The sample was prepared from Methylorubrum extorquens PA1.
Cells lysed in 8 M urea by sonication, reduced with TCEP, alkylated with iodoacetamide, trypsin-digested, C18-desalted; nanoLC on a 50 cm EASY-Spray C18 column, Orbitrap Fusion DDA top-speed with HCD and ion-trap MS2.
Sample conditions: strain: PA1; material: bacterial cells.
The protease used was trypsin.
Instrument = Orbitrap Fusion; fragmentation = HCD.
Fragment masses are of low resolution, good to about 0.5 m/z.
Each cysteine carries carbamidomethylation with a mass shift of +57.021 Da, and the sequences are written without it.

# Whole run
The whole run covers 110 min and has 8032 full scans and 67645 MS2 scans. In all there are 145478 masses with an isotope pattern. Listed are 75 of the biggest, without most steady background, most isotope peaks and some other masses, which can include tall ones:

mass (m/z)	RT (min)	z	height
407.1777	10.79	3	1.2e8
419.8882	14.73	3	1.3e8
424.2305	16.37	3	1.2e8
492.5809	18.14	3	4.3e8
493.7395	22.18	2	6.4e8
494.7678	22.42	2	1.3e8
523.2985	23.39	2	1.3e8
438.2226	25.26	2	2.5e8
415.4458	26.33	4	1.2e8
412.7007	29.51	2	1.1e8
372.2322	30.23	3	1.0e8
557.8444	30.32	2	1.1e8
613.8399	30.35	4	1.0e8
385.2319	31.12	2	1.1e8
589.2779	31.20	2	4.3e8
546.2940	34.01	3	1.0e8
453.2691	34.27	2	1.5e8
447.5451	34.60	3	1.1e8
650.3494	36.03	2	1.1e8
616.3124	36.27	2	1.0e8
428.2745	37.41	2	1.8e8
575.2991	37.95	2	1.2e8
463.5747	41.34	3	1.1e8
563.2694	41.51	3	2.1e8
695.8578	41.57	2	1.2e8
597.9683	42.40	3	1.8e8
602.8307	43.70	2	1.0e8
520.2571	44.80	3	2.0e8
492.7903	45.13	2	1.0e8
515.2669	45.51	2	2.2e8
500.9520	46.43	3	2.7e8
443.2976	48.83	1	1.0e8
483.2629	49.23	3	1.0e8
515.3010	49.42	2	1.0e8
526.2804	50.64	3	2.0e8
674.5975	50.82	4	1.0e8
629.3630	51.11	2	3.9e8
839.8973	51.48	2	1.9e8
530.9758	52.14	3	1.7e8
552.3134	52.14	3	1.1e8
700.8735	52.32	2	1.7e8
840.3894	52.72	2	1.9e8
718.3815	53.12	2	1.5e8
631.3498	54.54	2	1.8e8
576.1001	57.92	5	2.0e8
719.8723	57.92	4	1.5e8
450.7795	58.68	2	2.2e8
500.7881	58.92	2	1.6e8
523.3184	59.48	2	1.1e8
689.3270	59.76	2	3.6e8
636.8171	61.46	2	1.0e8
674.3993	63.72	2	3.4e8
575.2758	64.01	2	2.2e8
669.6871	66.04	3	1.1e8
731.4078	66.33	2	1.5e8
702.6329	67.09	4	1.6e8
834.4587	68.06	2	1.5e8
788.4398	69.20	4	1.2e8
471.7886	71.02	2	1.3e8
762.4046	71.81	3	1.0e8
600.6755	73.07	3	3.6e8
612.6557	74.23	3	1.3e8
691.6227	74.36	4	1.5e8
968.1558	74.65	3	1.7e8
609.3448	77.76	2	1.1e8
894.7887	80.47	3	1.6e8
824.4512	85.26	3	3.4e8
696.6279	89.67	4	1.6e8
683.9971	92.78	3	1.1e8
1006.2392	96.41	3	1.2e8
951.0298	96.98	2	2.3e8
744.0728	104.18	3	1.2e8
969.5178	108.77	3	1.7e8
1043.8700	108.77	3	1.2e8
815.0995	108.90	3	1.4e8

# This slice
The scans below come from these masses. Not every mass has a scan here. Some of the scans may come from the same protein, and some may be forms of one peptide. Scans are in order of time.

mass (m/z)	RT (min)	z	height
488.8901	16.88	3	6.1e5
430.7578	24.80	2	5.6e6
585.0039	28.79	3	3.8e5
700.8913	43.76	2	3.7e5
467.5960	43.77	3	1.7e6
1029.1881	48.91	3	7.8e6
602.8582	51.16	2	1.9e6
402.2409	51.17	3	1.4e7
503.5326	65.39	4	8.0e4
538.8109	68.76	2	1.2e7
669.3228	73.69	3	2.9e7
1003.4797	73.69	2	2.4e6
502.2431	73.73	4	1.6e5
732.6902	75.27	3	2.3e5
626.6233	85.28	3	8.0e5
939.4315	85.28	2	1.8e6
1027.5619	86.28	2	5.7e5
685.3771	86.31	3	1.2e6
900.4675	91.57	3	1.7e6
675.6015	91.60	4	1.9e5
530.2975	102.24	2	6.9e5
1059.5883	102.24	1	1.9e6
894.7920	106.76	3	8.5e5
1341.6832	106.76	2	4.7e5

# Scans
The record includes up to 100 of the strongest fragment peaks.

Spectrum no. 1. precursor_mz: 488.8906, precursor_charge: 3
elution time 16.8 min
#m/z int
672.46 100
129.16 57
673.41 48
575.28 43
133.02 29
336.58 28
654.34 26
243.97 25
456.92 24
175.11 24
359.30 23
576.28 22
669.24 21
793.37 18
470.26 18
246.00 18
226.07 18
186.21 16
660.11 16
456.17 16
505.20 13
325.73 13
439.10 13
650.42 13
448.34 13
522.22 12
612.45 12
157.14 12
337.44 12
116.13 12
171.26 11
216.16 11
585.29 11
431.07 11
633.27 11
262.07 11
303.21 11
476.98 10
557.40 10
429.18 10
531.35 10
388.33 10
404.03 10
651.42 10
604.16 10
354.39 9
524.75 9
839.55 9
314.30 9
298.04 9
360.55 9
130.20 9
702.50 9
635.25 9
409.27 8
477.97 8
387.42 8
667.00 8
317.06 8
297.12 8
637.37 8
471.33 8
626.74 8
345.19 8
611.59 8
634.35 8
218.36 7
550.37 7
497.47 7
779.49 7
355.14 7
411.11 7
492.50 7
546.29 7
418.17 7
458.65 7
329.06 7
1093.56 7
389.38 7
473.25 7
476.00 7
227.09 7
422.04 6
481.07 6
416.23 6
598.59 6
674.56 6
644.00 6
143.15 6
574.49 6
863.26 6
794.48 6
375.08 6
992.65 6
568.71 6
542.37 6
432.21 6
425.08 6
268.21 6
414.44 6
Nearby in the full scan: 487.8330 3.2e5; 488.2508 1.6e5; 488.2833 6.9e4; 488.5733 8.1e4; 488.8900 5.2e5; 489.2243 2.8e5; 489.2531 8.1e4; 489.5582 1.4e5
What each peak is: 129.16 [b2]; 157.14 [y1-H2O]; 175.11 [y1]; 216.16 [a3]; 226.07 [b3-H2O]; 243.97 [b3]; 246.00 [y2]; 317.06 [b6^2]; 336.58 [y6^2]; 355.14 [b4-NH3]; 359.30 [y3]; 388.33 [b7-H2O^2]; 456.17 [b5-NH3]; 470.26 [y4-H2O or y12^3]; 473.25 [b5]; 557.40 [y5-H2O]; 575.28 [y5]; 611.59 [y10^2]; 633.27 [b6]; 669.24 [y11^2]; 672.46 [y6]; 673.41 [y6 isotope]; 793.37 [b7]; 794.48 [b7 isotope]; 992.65 [y8]; 1093.56 [y9]
Ranked matches:
1. GADKTCCPSEIAR	99%

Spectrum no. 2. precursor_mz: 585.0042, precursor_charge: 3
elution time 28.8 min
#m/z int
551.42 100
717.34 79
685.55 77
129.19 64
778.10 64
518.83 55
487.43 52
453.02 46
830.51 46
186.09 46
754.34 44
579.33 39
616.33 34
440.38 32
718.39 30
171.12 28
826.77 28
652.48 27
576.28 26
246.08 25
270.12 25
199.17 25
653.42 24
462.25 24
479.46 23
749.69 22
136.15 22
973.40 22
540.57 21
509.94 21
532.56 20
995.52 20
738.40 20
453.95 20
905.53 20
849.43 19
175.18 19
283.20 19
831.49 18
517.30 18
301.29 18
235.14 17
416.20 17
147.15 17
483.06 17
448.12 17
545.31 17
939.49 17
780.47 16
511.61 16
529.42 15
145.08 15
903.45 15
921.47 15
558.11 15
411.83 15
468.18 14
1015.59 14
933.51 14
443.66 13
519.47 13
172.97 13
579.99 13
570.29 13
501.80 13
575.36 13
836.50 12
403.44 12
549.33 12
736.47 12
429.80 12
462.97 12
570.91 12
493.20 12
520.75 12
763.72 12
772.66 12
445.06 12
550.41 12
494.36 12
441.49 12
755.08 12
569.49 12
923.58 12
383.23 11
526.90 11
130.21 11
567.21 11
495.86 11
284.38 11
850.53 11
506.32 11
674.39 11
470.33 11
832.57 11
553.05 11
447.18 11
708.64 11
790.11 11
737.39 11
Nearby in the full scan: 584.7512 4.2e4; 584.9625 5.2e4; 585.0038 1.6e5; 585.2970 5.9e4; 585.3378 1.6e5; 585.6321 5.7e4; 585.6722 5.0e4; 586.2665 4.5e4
What each peak is: 171.12 [a2]; 175.18 [y1]; 199.17 [b2]; 416.20 [y3]; 470.33 [y4-NH3]; 487.43 [y4]; 518.83 [b11^2]; 551.42 [y16^3]; 558.11 [y10^2]; 569.49 [b12^2]; 579.33 [parent-H2O^3]; 616.33 [y5]; 685.55 [y13^2]; 717.34 [y6]; 718.39 [y6 isotope]; 738.40 [b8]; 749.69 [y14^2]; 778.10 [y15^2]; 790.11 [b16^2]; 826.77 [y16^2]; 830.51 [y7]; 831.49 [y7 isotope]; 923.58 [b10]; 1015.59 [y9]
Ranked matches:
1. TPGKGPTVGKITEAQLR	99%

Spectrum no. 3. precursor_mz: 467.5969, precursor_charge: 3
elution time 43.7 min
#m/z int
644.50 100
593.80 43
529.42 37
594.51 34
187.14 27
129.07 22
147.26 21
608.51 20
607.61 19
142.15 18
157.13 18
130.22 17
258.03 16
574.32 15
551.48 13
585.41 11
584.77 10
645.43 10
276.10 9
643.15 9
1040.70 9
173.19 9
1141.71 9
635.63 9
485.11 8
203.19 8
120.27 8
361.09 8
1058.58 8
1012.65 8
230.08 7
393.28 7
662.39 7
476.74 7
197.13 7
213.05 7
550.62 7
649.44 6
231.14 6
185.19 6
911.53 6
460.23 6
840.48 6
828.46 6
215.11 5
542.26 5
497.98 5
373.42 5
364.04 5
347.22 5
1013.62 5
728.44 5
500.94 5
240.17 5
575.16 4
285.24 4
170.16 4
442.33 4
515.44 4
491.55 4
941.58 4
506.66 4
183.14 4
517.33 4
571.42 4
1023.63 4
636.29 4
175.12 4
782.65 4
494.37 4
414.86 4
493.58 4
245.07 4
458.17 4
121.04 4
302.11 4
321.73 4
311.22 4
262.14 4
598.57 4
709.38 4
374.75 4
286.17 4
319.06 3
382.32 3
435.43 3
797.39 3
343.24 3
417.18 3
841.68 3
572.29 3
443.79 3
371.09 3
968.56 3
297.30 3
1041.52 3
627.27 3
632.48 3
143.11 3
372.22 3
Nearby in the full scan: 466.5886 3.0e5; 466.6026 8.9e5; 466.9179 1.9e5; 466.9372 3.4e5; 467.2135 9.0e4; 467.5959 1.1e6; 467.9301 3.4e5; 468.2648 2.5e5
What each peak is: 129.07 [y1-H2O]; 147.26 [y1]; 187.14 [a2]; 197.13 [b2-H2O]; 215.11 [b2]; 258.03 [y2-H2O]; 276.10 [y2]; 347.22 [y3]; 460.23 [y4]; 529.42 [y9^2]; 584.77 [y10-H2O^2]; 593.80 [y10^2]; 635.63 [y11-H2O^2]; 644.50 [y11^2]; 941.58 [b8]
Ranked matches:
1. ITEAQLREIAEK	99%

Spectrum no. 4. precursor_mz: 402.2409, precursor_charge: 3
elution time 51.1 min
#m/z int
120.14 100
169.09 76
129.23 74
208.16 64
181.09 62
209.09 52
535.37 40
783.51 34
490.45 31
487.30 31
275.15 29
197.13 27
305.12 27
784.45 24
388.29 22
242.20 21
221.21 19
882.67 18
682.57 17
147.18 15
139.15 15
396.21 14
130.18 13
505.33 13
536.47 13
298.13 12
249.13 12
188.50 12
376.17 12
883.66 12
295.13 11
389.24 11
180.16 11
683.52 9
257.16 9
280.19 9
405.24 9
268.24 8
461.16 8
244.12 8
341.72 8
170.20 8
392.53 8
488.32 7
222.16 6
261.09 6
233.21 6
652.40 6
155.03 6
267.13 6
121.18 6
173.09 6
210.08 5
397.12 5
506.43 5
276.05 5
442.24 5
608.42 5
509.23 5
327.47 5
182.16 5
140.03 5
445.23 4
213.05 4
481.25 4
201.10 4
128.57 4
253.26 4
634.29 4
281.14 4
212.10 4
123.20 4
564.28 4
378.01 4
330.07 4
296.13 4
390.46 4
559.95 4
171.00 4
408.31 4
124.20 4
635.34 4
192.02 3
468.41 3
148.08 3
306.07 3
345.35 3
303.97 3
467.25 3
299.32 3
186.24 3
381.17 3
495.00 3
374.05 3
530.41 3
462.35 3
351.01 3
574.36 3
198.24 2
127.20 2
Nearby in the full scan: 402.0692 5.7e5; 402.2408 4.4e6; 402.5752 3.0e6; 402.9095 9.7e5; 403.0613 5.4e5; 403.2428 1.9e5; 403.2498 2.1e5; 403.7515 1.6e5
What each peak is: 120.14 [imm(F)]; 129.23 [y1-H2O]; 147.18 [y1]; 208.16 [b2-H2O]; 257.16 [y2-H2O]; 268.24 [y4^2]; 275.15 [y2]; 295.13 [a3 or y7^3]; 305.12 [b3-H2O]; 341.72 [y5^2]; 388.29 [y3]; 405.24 [b4-NH3]; 490.45 [y8^2]; 505.33 [b5-H2O]; 506.43 [b5-H2O isotope]; 535.37 [y4]; 536.47 [y4 isotope]; 652.40 [b6-H2O]; 682.57 [y5]; 683.52 [y5 isotope]; 783.51 [y6]; 882.67 [y7]; 883.66 [y7 isotope]
Ranked matches:
1. QPPVTFFLKK	99%

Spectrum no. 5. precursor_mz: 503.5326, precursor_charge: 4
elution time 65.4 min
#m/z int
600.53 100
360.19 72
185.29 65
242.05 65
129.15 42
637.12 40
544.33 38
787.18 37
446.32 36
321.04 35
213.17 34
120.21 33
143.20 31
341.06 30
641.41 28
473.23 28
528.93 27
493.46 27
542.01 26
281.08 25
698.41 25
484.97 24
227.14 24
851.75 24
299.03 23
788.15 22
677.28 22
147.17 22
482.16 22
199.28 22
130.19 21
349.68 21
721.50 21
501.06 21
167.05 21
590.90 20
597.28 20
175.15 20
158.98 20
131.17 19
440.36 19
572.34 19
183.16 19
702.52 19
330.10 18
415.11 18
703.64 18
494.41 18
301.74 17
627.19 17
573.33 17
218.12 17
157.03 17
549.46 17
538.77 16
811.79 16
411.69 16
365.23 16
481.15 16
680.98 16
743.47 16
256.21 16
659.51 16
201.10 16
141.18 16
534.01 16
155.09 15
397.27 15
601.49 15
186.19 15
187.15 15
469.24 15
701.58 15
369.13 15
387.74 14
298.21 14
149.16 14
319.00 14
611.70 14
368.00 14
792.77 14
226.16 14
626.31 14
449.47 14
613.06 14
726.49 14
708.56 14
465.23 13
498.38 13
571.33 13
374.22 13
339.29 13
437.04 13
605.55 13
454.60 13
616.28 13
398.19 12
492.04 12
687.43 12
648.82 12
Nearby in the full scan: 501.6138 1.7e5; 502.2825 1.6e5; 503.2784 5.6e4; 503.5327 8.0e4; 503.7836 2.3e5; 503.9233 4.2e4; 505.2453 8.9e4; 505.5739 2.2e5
What each peak is: 175.15 [y1]; 242.05 [b2]; 360.19 [y3]; 473.23 [y4]; 544.33 [y5]; 641.41 [y6]; 698.41 [y7]; 787.18 [y17^2]
Ranked matches:
1. LQVPAGAANPSPPIGPALGQR	99%

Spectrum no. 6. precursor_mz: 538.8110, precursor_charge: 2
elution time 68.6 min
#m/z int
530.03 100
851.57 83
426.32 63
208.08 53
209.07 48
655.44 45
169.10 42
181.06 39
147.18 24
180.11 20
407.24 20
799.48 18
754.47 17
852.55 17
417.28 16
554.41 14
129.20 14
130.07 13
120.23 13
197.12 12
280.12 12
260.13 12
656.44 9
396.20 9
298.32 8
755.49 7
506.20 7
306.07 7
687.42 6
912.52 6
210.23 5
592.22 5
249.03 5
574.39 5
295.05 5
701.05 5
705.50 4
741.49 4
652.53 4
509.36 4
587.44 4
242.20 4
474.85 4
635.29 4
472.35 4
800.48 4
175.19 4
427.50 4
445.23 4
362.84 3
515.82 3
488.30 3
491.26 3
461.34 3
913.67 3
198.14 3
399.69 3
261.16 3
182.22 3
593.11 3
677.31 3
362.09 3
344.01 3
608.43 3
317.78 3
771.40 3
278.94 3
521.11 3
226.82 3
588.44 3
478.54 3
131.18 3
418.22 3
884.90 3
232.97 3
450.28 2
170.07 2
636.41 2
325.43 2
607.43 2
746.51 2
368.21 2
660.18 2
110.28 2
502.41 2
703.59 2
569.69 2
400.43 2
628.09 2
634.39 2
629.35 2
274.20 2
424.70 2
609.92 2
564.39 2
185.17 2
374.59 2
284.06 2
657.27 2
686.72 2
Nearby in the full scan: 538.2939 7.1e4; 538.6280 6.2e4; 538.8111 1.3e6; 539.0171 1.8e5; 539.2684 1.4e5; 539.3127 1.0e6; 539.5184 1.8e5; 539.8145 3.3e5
Against scan 4, the neutral mass is about 128.09 Da lighter. Shared peaks include that scan's y1. Moved by the same mass: scan 4's y3 to 260.13 (y2 here), y4 to 407.24 (y3 here), y5 to 554.41 (y4 here), y6 to 655.44 (y5 here), y7 to 754.47 (y6 here).
What each peak is: 120.23 [imm(F)]; 129.20 [y1-H2O]; 147.18 [y1]; 208.08 [b2-H2O]; 242.20 [y2-H2O]; 260.13 [y2]; 407.24 [y3]; 417.28 [y7-H2O^2]; 426.32 [y7^2]; 530.03 [parent-H2O^2]; 554.41 [y4]; 655.44 [y5]; 656.44 [y5 isotope]; 754.47 [y6]; 755.49 [y6 isotope]; 799.48 [b7-H2O]; 851.57 [y7]; 852.55 [y7 isotope]; 912.52 [b8-H2O]; 913.67 [b8-H2O isotope]
Ranked matches:
1. QPPVTFFLK	99%

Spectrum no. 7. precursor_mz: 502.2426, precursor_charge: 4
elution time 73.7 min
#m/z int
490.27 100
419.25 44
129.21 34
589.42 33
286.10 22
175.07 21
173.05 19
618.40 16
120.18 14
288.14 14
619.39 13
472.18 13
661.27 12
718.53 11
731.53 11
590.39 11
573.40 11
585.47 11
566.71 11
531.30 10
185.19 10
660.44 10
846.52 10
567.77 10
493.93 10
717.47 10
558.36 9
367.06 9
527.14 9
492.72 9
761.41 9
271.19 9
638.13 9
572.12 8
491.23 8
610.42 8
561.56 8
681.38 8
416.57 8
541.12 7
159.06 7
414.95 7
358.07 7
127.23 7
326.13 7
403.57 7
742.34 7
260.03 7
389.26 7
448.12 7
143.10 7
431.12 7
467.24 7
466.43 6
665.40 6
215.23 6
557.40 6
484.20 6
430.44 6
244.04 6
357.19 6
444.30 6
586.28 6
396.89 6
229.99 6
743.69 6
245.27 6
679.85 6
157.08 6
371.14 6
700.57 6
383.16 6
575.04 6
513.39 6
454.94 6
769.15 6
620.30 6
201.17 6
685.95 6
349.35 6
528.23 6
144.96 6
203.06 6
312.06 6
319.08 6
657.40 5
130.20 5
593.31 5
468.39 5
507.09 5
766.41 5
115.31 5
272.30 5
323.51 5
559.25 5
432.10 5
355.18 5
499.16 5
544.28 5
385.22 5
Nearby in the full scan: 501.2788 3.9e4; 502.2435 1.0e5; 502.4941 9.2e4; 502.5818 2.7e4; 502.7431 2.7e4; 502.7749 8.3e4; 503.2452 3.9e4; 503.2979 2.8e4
What each peak is: 175.07 [y1]; 271.19 [y2-NH3]; 288.14 [y2]; 357.19 [b3]; 419.25 [y3]; 472.18 [b4]; 490.27 [y4]; 491.23 [y4 isotope]; 531.30 [b9^2]; 585.47 [b5]; 589.42 [y5]; 590.39 [y5 isotope]; 660.44 [y6]; 681.38 [b6-H2O]; 731.53 [y7]; 846.52 [y8]
Ranked matches:
1. KMPDLNCDSVDAAVAMIR	99%

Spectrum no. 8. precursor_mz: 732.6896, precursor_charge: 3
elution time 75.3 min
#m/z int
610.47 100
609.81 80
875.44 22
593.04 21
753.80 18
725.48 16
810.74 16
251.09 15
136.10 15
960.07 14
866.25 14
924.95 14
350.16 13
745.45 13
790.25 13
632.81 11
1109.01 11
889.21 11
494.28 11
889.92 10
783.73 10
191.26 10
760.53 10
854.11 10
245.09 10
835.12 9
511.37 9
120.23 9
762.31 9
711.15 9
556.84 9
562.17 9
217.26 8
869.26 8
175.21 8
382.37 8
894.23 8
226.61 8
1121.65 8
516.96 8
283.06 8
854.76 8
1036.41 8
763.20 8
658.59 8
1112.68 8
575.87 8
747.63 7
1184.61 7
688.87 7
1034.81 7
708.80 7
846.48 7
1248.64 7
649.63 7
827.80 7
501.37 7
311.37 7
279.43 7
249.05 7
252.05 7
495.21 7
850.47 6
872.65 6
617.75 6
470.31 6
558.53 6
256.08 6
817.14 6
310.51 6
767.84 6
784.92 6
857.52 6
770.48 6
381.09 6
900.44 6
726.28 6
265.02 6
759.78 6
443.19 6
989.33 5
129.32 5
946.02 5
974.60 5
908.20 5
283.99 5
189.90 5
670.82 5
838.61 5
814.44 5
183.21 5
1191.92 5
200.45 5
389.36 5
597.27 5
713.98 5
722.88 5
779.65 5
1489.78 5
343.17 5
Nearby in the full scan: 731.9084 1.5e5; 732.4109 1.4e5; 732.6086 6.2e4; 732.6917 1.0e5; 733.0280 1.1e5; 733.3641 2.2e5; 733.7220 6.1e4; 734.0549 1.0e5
What each peak is: 120.23 [imm(F)]; 136.10 [imm(Y)]; 175.21 [y1]; 191.26 [a2]; 382.37 [b3]; 494.28 [y5-NH3]; 511.37 [y5 or b4]; 593.04 [y11^2]; 658.59 [y12^2]; 722.88 [y13^2]; 745.45 [y7]; 762.31 [b13^2]; 779.65 [y14^2]; 908.20 [y16^2]; 1184.61 [y11]
Ranked matches:
1. AFYEQLEMPLTQAYAHAGR	90%

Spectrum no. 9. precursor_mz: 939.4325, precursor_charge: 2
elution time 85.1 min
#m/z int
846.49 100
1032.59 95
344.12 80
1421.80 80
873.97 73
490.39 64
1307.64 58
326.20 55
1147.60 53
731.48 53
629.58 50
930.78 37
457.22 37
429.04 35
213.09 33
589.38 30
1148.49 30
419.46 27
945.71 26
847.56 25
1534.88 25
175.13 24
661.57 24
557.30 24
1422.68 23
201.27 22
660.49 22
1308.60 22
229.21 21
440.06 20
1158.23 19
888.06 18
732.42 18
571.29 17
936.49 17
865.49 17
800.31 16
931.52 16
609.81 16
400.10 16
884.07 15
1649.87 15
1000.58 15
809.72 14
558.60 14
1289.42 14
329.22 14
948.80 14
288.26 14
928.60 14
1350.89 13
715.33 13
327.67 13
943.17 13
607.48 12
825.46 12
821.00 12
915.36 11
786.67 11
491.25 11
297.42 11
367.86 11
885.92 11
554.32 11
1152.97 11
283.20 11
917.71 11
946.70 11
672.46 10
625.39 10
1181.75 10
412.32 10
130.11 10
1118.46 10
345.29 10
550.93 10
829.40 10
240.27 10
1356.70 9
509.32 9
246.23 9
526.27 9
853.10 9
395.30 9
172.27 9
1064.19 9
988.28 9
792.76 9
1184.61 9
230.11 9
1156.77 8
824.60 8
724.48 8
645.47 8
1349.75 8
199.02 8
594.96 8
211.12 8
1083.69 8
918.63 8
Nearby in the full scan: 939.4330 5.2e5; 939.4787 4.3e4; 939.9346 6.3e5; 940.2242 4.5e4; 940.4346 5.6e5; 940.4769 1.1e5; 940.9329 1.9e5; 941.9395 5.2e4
Against scan 7, this peptide measures about 128.09 Da lighter. The peaks in common include that scan's y1, y2, y3, y4, y5, y6 and y8. Shifted by that mass: scan 7's b3 to 229.21 (b2 here), b4 to 344.12 (b3 here), b5 to 457.22 (b4 here).
What each peak is: 175.13 [y1]; 201.27 [a2]; 211.12 [b2-H2O]; 229.21 [b2]; 288.26 [y2]; 326.20 [b3-H2O]; 344.12 [b3]; 419.46 [y3]; 457.22 [b4]; 490.39 [y4]; 491.25 [y4 isotope]; 554.32 [b5-NH3]; 571.29 [b5]; 589.38 [y5]; 660.49 [y6]; 731.48 [y7 or b6]; 825.46 [y15^2]; 829.40 [b7-NH3]; 846.49 [y8]; 847.56 [y8 isotope]; 873.97 [y16^2]; 915.36 [b8-H2O]; 928.60 [y9-NH3]; 930.78 [parent-H2O^2]; 945.71 [y9]; 946.70 [y9 isotope]; 1032.59 [y10]; 1147.60 [y11]; 1148.49 [y11 isotope]; 1289.42 [b12]; 1307.64 [y12]; 1308.60 [y12 isotope]; 1421.80 [y13]; 1422.68 [y13 isotope]; 1534.88 [y14]; 1649.87 [y15]
Ranked matches:
1. MPDLNCDSVDAAVAMIR	99%

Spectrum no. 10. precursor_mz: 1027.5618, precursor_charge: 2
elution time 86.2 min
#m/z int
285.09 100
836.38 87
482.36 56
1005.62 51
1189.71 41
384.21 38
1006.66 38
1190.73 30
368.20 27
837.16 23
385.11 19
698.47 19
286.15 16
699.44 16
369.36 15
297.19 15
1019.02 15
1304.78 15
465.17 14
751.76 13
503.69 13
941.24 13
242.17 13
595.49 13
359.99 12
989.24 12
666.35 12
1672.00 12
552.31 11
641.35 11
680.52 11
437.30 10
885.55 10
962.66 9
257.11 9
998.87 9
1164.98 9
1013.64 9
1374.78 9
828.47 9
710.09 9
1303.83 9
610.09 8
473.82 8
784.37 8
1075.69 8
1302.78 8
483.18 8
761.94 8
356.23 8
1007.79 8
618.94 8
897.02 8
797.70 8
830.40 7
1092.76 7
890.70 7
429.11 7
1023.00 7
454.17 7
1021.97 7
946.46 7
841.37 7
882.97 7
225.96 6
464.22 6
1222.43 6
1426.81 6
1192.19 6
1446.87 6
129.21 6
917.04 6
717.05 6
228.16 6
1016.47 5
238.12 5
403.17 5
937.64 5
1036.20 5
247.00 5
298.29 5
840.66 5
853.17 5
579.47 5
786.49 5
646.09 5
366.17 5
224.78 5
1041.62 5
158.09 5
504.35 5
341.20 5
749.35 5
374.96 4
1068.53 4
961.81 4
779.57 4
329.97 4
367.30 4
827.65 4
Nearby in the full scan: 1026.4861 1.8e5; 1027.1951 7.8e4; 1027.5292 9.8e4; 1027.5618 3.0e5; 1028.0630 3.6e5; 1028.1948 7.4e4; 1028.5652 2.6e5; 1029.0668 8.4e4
Against scan 5, this peptide measures about 43.01 Da heavier. The peaks in common include that scan's y6 and y7. Moved by the same mass: scan 5's b2 to 285.09.
What each peak is: 129.21 [a1]; 158.09 [y1-NH3]; 257.11 [a2]; 285.09 [b2]; 356.23 [a3]; 366.17 [b3-H2O]; 384.21 [b3]; 464.22 [b4-NH3]; 552.31 [b5]; 595.49 [y12^2]; 641.35 [y6]; 680.52 [b7 or y7-H2O]; 698.47 [y7]; 836.38 [y18^2]; 885.55 [y19^2]; 962.66 [b10]; 1005.62 [y10]; 1006.66 [y10 isotope]; 1075.69 [y11-NH3]; 1092.76 [y11]; 1189.71 [y12]; 1190.73 [y12 isotope]; 1303.83 [y13]; 1374.78 [y14]
Ranked matches:
1. [+43.0058]-LQVPAGAANPSPPIGPALGQR	85%

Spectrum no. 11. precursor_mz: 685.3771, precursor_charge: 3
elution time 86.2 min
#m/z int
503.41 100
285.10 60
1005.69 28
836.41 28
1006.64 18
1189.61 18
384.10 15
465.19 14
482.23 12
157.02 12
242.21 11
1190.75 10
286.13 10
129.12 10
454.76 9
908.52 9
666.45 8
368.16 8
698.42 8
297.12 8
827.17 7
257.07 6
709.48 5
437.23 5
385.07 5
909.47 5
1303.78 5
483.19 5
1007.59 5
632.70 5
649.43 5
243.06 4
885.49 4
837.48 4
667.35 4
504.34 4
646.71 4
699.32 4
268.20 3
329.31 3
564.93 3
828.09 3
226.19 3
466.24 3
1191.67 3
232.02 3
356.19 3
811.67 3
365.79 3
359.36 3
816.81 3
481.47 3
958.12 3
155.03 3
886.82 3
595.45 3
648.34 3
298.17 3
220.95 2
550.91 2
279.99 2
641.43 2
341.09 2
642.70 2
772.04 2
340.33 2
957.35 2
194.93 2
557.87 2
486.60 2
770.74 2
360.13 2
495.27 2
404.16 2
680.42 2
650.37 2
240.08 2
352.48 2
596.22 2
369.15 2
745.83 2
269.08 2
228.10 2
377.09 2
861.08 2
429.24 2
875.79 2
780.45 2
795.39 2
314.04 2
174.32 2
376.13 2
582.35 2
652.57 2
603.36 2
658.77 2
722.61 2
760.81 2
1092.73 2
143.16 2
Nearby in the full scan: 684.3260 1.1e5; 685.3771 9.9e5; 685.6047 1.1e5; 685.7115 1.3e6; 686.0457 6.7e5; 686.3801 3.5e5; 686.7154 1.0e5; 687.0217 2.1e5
The same neutral mass as scan 10, at another charge and at about the same time. Shared peaks include scan 10's y6, y7, y10, y12, y12^2, y13, y18^2 and y19^2.
What each peak is: 129.12 [a1]; 157.02 [b1]; 257.07 [a2]; 285.10 [b2]; 356.19 [a3]; 384.10 [b3]; 385.07 [b3 isotope]; 454.76 [y9^2]; 482.23 [b10^2]; 503.41 [y10^2]; 595.45 [y12^2]; 641.43 [y6]; 698.42 [y7]; 699.32 [y7 isotope]; 836.41 [y18^2]; 885.49 [y19^2]; 908.52 [y9]; 909.47 [y9 isotope]; 1005.69 [y10]; 1006.64 [y10 isotope]; 1189.61 [y12]; 1190.75 [y12 isotope]; 1303.78 [y13]
Ranked matches:
1. [+43.0058]-LQVPAGAANPSPPIGPALGQR	90%

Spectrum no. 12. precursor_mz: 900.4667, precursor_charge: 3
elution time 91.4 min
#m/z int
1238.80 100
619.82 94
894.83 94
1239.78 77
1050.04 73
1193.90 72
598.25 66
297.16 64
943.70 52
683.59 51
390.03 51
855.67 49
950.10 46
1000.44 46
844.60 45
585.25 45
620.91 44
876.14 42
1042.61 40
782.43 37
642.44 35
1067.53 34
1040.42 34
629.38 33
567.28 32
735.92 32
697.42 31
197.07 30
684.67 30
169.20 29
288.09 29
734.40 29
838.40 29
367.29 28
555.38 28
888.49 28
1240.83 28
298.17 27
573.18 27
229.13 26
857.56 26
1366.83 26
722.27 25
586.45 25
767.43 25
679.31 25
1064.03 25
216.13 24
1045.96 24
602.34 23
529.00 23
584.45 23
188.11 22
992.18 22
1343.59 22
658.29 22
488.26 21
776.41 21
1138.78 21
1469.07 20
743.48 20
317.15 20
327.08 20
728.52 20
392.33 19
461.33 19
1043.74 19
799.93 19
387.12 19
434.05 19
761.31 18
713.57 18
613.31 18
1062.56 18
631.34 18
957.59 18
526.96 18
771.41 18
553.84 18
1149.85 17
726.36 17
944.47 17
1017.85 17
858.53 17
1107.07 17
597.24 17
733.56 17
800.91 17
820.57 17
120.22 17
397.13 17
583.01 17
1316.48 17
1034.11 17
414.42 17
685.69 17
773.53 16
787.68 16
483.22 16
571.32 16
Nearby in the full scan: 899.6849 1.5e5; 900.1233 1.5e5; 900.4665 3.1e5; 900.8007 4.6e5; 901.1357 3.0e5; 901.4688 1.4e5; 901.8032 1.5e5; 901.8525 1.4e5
What each peak is: 120.22 [imm(F)]; 188.11 [a2]; 216.13 [b2]; 297.16 [b3-H2O]; 390.03 [y4]; 461.33 [y5]; 598.25 [y6]; 602.34 [b6]; 697.42 [y7]; 734.40 [y15^2]; 799.93 [y16^2]; 820.57 [b17-H2O^2]; 844.60 [y8]; 857.56 [y17^2]; 894.83 [parent-H2O^3]; 943.70 [y9]; 1000.44 [y20^2]; 1042.61 [y10]; 1043.74 [y10 isotope]; 1050.04 [y21^2]; 1149.85 [y23^2]; 1238.80 [y12]; 1239.78 [y12 isotope]; 1366.83 [y14]
Ranked matches:
1. QSVSEAVTALDMTGAPVVVFVHAGTGR	99%

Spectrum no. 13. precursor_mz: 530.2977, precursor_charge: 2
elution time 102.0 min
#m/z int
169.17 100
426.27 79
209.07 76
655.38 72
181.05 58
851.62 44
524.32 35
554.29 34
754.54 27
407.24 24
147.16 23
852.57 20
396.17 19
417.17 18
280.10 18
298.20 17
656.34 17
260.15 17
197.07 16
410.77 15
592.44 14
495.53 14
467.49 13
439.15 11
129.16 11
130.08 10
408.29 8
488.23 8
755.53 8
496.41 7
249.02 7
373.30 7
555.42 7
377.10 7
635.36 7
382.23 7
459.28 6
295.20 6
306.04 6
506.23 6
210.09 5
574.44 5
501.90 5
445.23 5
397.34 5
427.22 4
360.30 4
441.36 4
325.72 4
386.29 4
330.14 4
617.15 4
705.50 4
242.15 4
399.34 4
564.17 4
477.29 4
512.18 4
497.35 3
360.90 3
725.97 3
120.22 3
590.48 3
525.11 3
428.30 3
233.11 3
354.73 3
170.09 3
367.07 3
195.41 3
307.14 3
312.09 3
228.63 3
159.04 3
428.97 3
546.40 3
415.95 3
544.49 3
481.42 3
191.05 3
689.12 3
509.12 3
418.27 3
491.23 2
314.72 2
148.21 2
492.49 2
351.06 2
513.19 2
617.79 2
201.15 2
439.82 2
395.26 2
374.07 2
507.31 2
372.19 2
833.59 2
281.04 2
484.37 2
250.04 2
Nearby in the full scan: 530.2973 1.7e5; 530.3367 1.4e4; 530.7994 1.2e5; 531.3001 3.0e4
Compared with scan 6, the neutral mass is about 17.03 Da lighter. Shared peaks include that scan's y1, y2, y3, y4, y5, y6, y7 and y7^2.
What each peak is: 129.16 [y1-H2O]; 147.16 [y1]; 181.05 [a2]; 191.05 [b2-H2O]; 209.07 [b2]; 242.15 [y2-H2O]; 260.15 [y2]; 407.24 [y3]; 408.29 [y3 isotope]; 426.27 [y7^2]; 488.23 [b5-H2O]; 506.23 [b5]; 507.31 [b5 isotope]; 554.29 [y4]; 555.42 [y4 isotope]; 635.36 [b6-H2O]; 655.38 [y5]; 656.34 [y5 isotope]; 754.54 [y6]; 755.53 [y6 isotope]; 851.62 [y7]; 852.57 [y7 isotope]
Ranked matches:
1. [-17.0265]-QPPVTFFLK	99%

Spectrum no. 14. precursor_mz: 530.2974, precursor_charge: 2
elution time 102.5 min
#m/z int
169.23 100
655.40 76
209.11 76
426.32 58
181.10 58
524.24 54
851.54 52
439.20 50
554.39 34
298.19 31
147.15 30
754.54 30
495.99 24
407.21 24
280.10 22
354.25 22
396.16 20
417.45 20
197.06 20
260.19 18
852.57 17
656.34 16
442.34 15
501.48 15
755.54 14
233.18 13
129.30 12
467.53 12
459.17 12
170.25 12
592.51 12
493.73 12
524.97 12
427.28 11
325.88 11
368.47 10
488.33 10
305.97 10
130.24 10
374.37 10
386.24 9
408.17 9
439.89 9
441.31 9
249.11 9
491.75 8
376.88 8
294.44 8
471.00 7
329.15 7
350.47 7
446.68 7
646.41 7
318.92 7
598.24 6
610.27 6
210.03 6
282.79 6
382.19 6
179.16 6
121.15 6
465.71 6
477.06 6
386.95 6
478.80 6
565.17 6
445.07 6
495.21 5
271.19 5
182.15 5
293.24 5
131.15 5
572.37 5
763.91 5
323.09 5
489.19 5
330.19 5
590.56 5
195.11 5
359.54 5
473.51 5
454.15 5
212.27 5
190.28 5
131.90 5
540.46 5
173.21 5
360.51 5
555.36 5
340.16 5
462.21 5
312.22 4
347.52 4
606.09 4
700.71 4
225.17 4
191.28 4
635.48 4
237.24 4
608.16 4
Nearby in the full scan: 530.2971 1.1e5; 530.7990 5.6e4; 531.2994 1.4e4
Same precursor as scan 13 and at about the same time. Recurring here: that scan's y1, y2, y3, y4, y5, y6, y7 and y7^2.
What each peak is: 147.15 [y1]; 181.10 [a2]; 209.11 [b2]; 260.19 [y2]; 407.21 [y3]; 426.32 [y7^2]; 488.33 [b5-H2O]; 554.39 [y4]; 555.36 [y4 isotope]; 655.40 [y5]; 656.34 [y5 isotope]; 754.54 [y6]; 755.54 [y6 isotope]; 851.54 [y7]; 852.57 [y7 isotope]
Ranked matches:
1. [-17.0265]-QPPVTFFLK	99%

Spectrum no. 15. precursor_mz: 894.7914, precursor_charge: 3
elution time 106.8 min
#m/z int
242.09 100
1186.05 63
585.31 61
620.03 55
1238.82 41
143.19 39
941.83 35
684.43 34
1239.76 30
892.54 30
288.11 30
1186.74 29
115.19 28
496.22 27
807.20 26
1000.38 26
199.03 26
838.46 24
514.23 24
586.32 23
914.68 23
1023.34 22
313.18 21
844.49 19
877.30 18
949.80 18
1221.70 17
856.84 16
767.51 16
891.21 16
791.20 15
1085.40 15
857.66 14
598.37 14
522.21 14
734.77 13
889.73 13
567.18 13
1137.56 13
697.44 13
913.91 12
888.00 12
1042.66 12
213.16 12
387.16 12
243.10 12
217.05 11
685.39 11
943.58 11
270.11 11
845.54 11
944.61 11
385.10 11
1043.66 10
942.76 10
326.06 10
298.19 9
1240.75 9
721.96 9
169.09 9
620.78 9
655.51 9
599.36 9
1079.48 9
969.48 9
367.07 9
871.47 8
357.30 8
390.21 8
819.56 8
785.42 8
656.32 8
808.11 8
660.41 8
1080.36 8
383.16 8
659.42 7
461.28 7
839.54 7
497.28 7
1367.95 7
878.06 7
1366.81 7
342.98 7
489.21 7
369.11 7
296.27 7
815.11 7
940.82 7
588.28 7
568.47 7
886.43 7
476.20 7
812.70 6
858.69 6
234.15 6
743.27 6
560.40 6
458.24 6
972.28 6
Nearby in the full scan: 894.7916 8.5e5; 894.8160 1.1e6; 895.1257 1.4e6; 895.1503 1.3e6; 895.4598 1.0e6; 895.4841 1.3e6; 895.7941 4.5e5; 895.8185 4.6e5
Compared with scan 12, the neutral mass is about 17.03 Da lighter. The peaks in common include that scan's y7, y8, y9, y10, y12, y14, y15^2 and y20^2. Moved by the same mass: scan 12's b2 to 199.03, b6 to 585.31.
What each peak is: 199.03 [b2]; 270.11 [a3]; 298.19 [b3]; 385.10 [b4]; 390.21 [y4]; 461.28 [y5]; 496.22 [b5-H2O]; 514.23 [b5]; 585.31 [b6]; 586.32 [b6 isotope]; 598.37 [y6]; 620.03 [y12^2]; 655.51 [y13^2]; 697.44 [y7]; 734.77 [y15^2]; 785.42 [b8]; 838.46 [b9-H2O]; 839.54 [b9-H2O isotope]; 844.49 [y8]; 845.54 [y8 isotope]; 913.91 [y18^2]; 943.58 [y9]; 949.80 [y19^2]; 969.48 [b10]; 1000.38 [y20^2]; 1042.66 [y10]; 1085.40 [y22^2]; 1221.70 [y12-NH3]; 1238.82 [y12]; 1239.76 [y12 isotope]; 1366.81 [y14]; 1367.95 [y14 isotope]
Ranked matches:
1. [-17.0265]-QSVSEAVTALDMTGAPVVVFVHAGTGR	99%

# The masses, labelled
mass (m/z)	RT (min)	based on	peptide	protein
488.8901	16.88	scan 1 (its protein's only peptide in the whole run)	GADKTCCPSEIAR	DUF3253 domain-containing protein (A0A1S1P6W3) (rests on one peptide)
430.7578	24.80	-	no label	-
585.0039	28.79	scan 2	TPGKGPTVGKITEAQLR	rplK
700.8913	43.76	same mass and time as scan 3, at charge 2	ITEAQLREIAEK	rplK
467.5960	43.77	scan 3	ITEAQLREIAEK	rplK
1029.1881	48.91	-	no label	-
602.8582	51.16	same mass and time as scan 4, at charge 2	QPPVTFFLKK	rplK
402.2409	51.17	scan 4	QPPVTFFLKK	rplK
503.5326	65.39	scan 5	LQVPAGAANPSPPIGPALGQR	rplK
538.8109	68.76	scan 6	QPPVTFFLK	rplK
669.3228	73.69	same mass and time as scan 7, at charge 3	KMPDLNCDSVDAAVAMIR	rplK
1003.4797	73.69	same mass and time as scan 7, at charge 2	KMPDLNCDSVDAAVAMIR	rplK
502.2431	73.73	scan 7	KMPDLNCDSVDAAVAMIR	rplK
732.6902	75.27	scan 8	AFYEQLEMPLTQAYAHAGR	Enoyl-CoA hydratase domain-containing protein 3, mitochondrial (A0A1S1NYN3)
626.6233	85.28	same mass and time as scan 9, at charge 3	MPDLNCDSVDAAVAMIR	rplK
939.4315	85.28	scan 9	MPDLNCDSVDAAVAMIR	rplK
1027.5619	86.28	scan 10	[+43.0058]-LQVPAGAANPSPPIGPALGQR	rplK
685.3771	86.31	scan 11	[+43.0058]-LQVPAGAANPSPPIGPALGQR	rplK
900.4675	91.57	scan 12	QSVSEAVTALDMTGAPVVVFVHAGTGR	raiA
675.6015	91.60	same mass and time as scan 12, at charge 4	QSVSEAVTALDMTGAPVVVFVHAGTGR	raiA
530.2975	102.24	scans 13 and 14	[-17.0265]-QPPVTFFLK	rplK
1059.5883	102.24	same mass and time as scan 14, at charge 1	[-17.0265]-QPPVTFFLK	rplK
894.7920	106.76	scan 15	[-17.0265]-QSVSEAVTALDMTGAPVVVFVHAGTGR	raiA
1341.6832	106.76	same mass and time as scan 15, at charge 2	[-17.0265]-QSVSEAVTALDMTGAPVVVFVHAGTGR	raiA

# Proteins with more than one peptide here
- Scans 2, 3, 4, 5, 6, 7, 9, 10, 11, 13 and 14: 7 peptides of Large ribosomal subunit protein uL11 (rplK, A9W8M0, Methylorubrum extorquens). These scans cover residues 11-31, 73-82 and 98-137 of its 149 residues.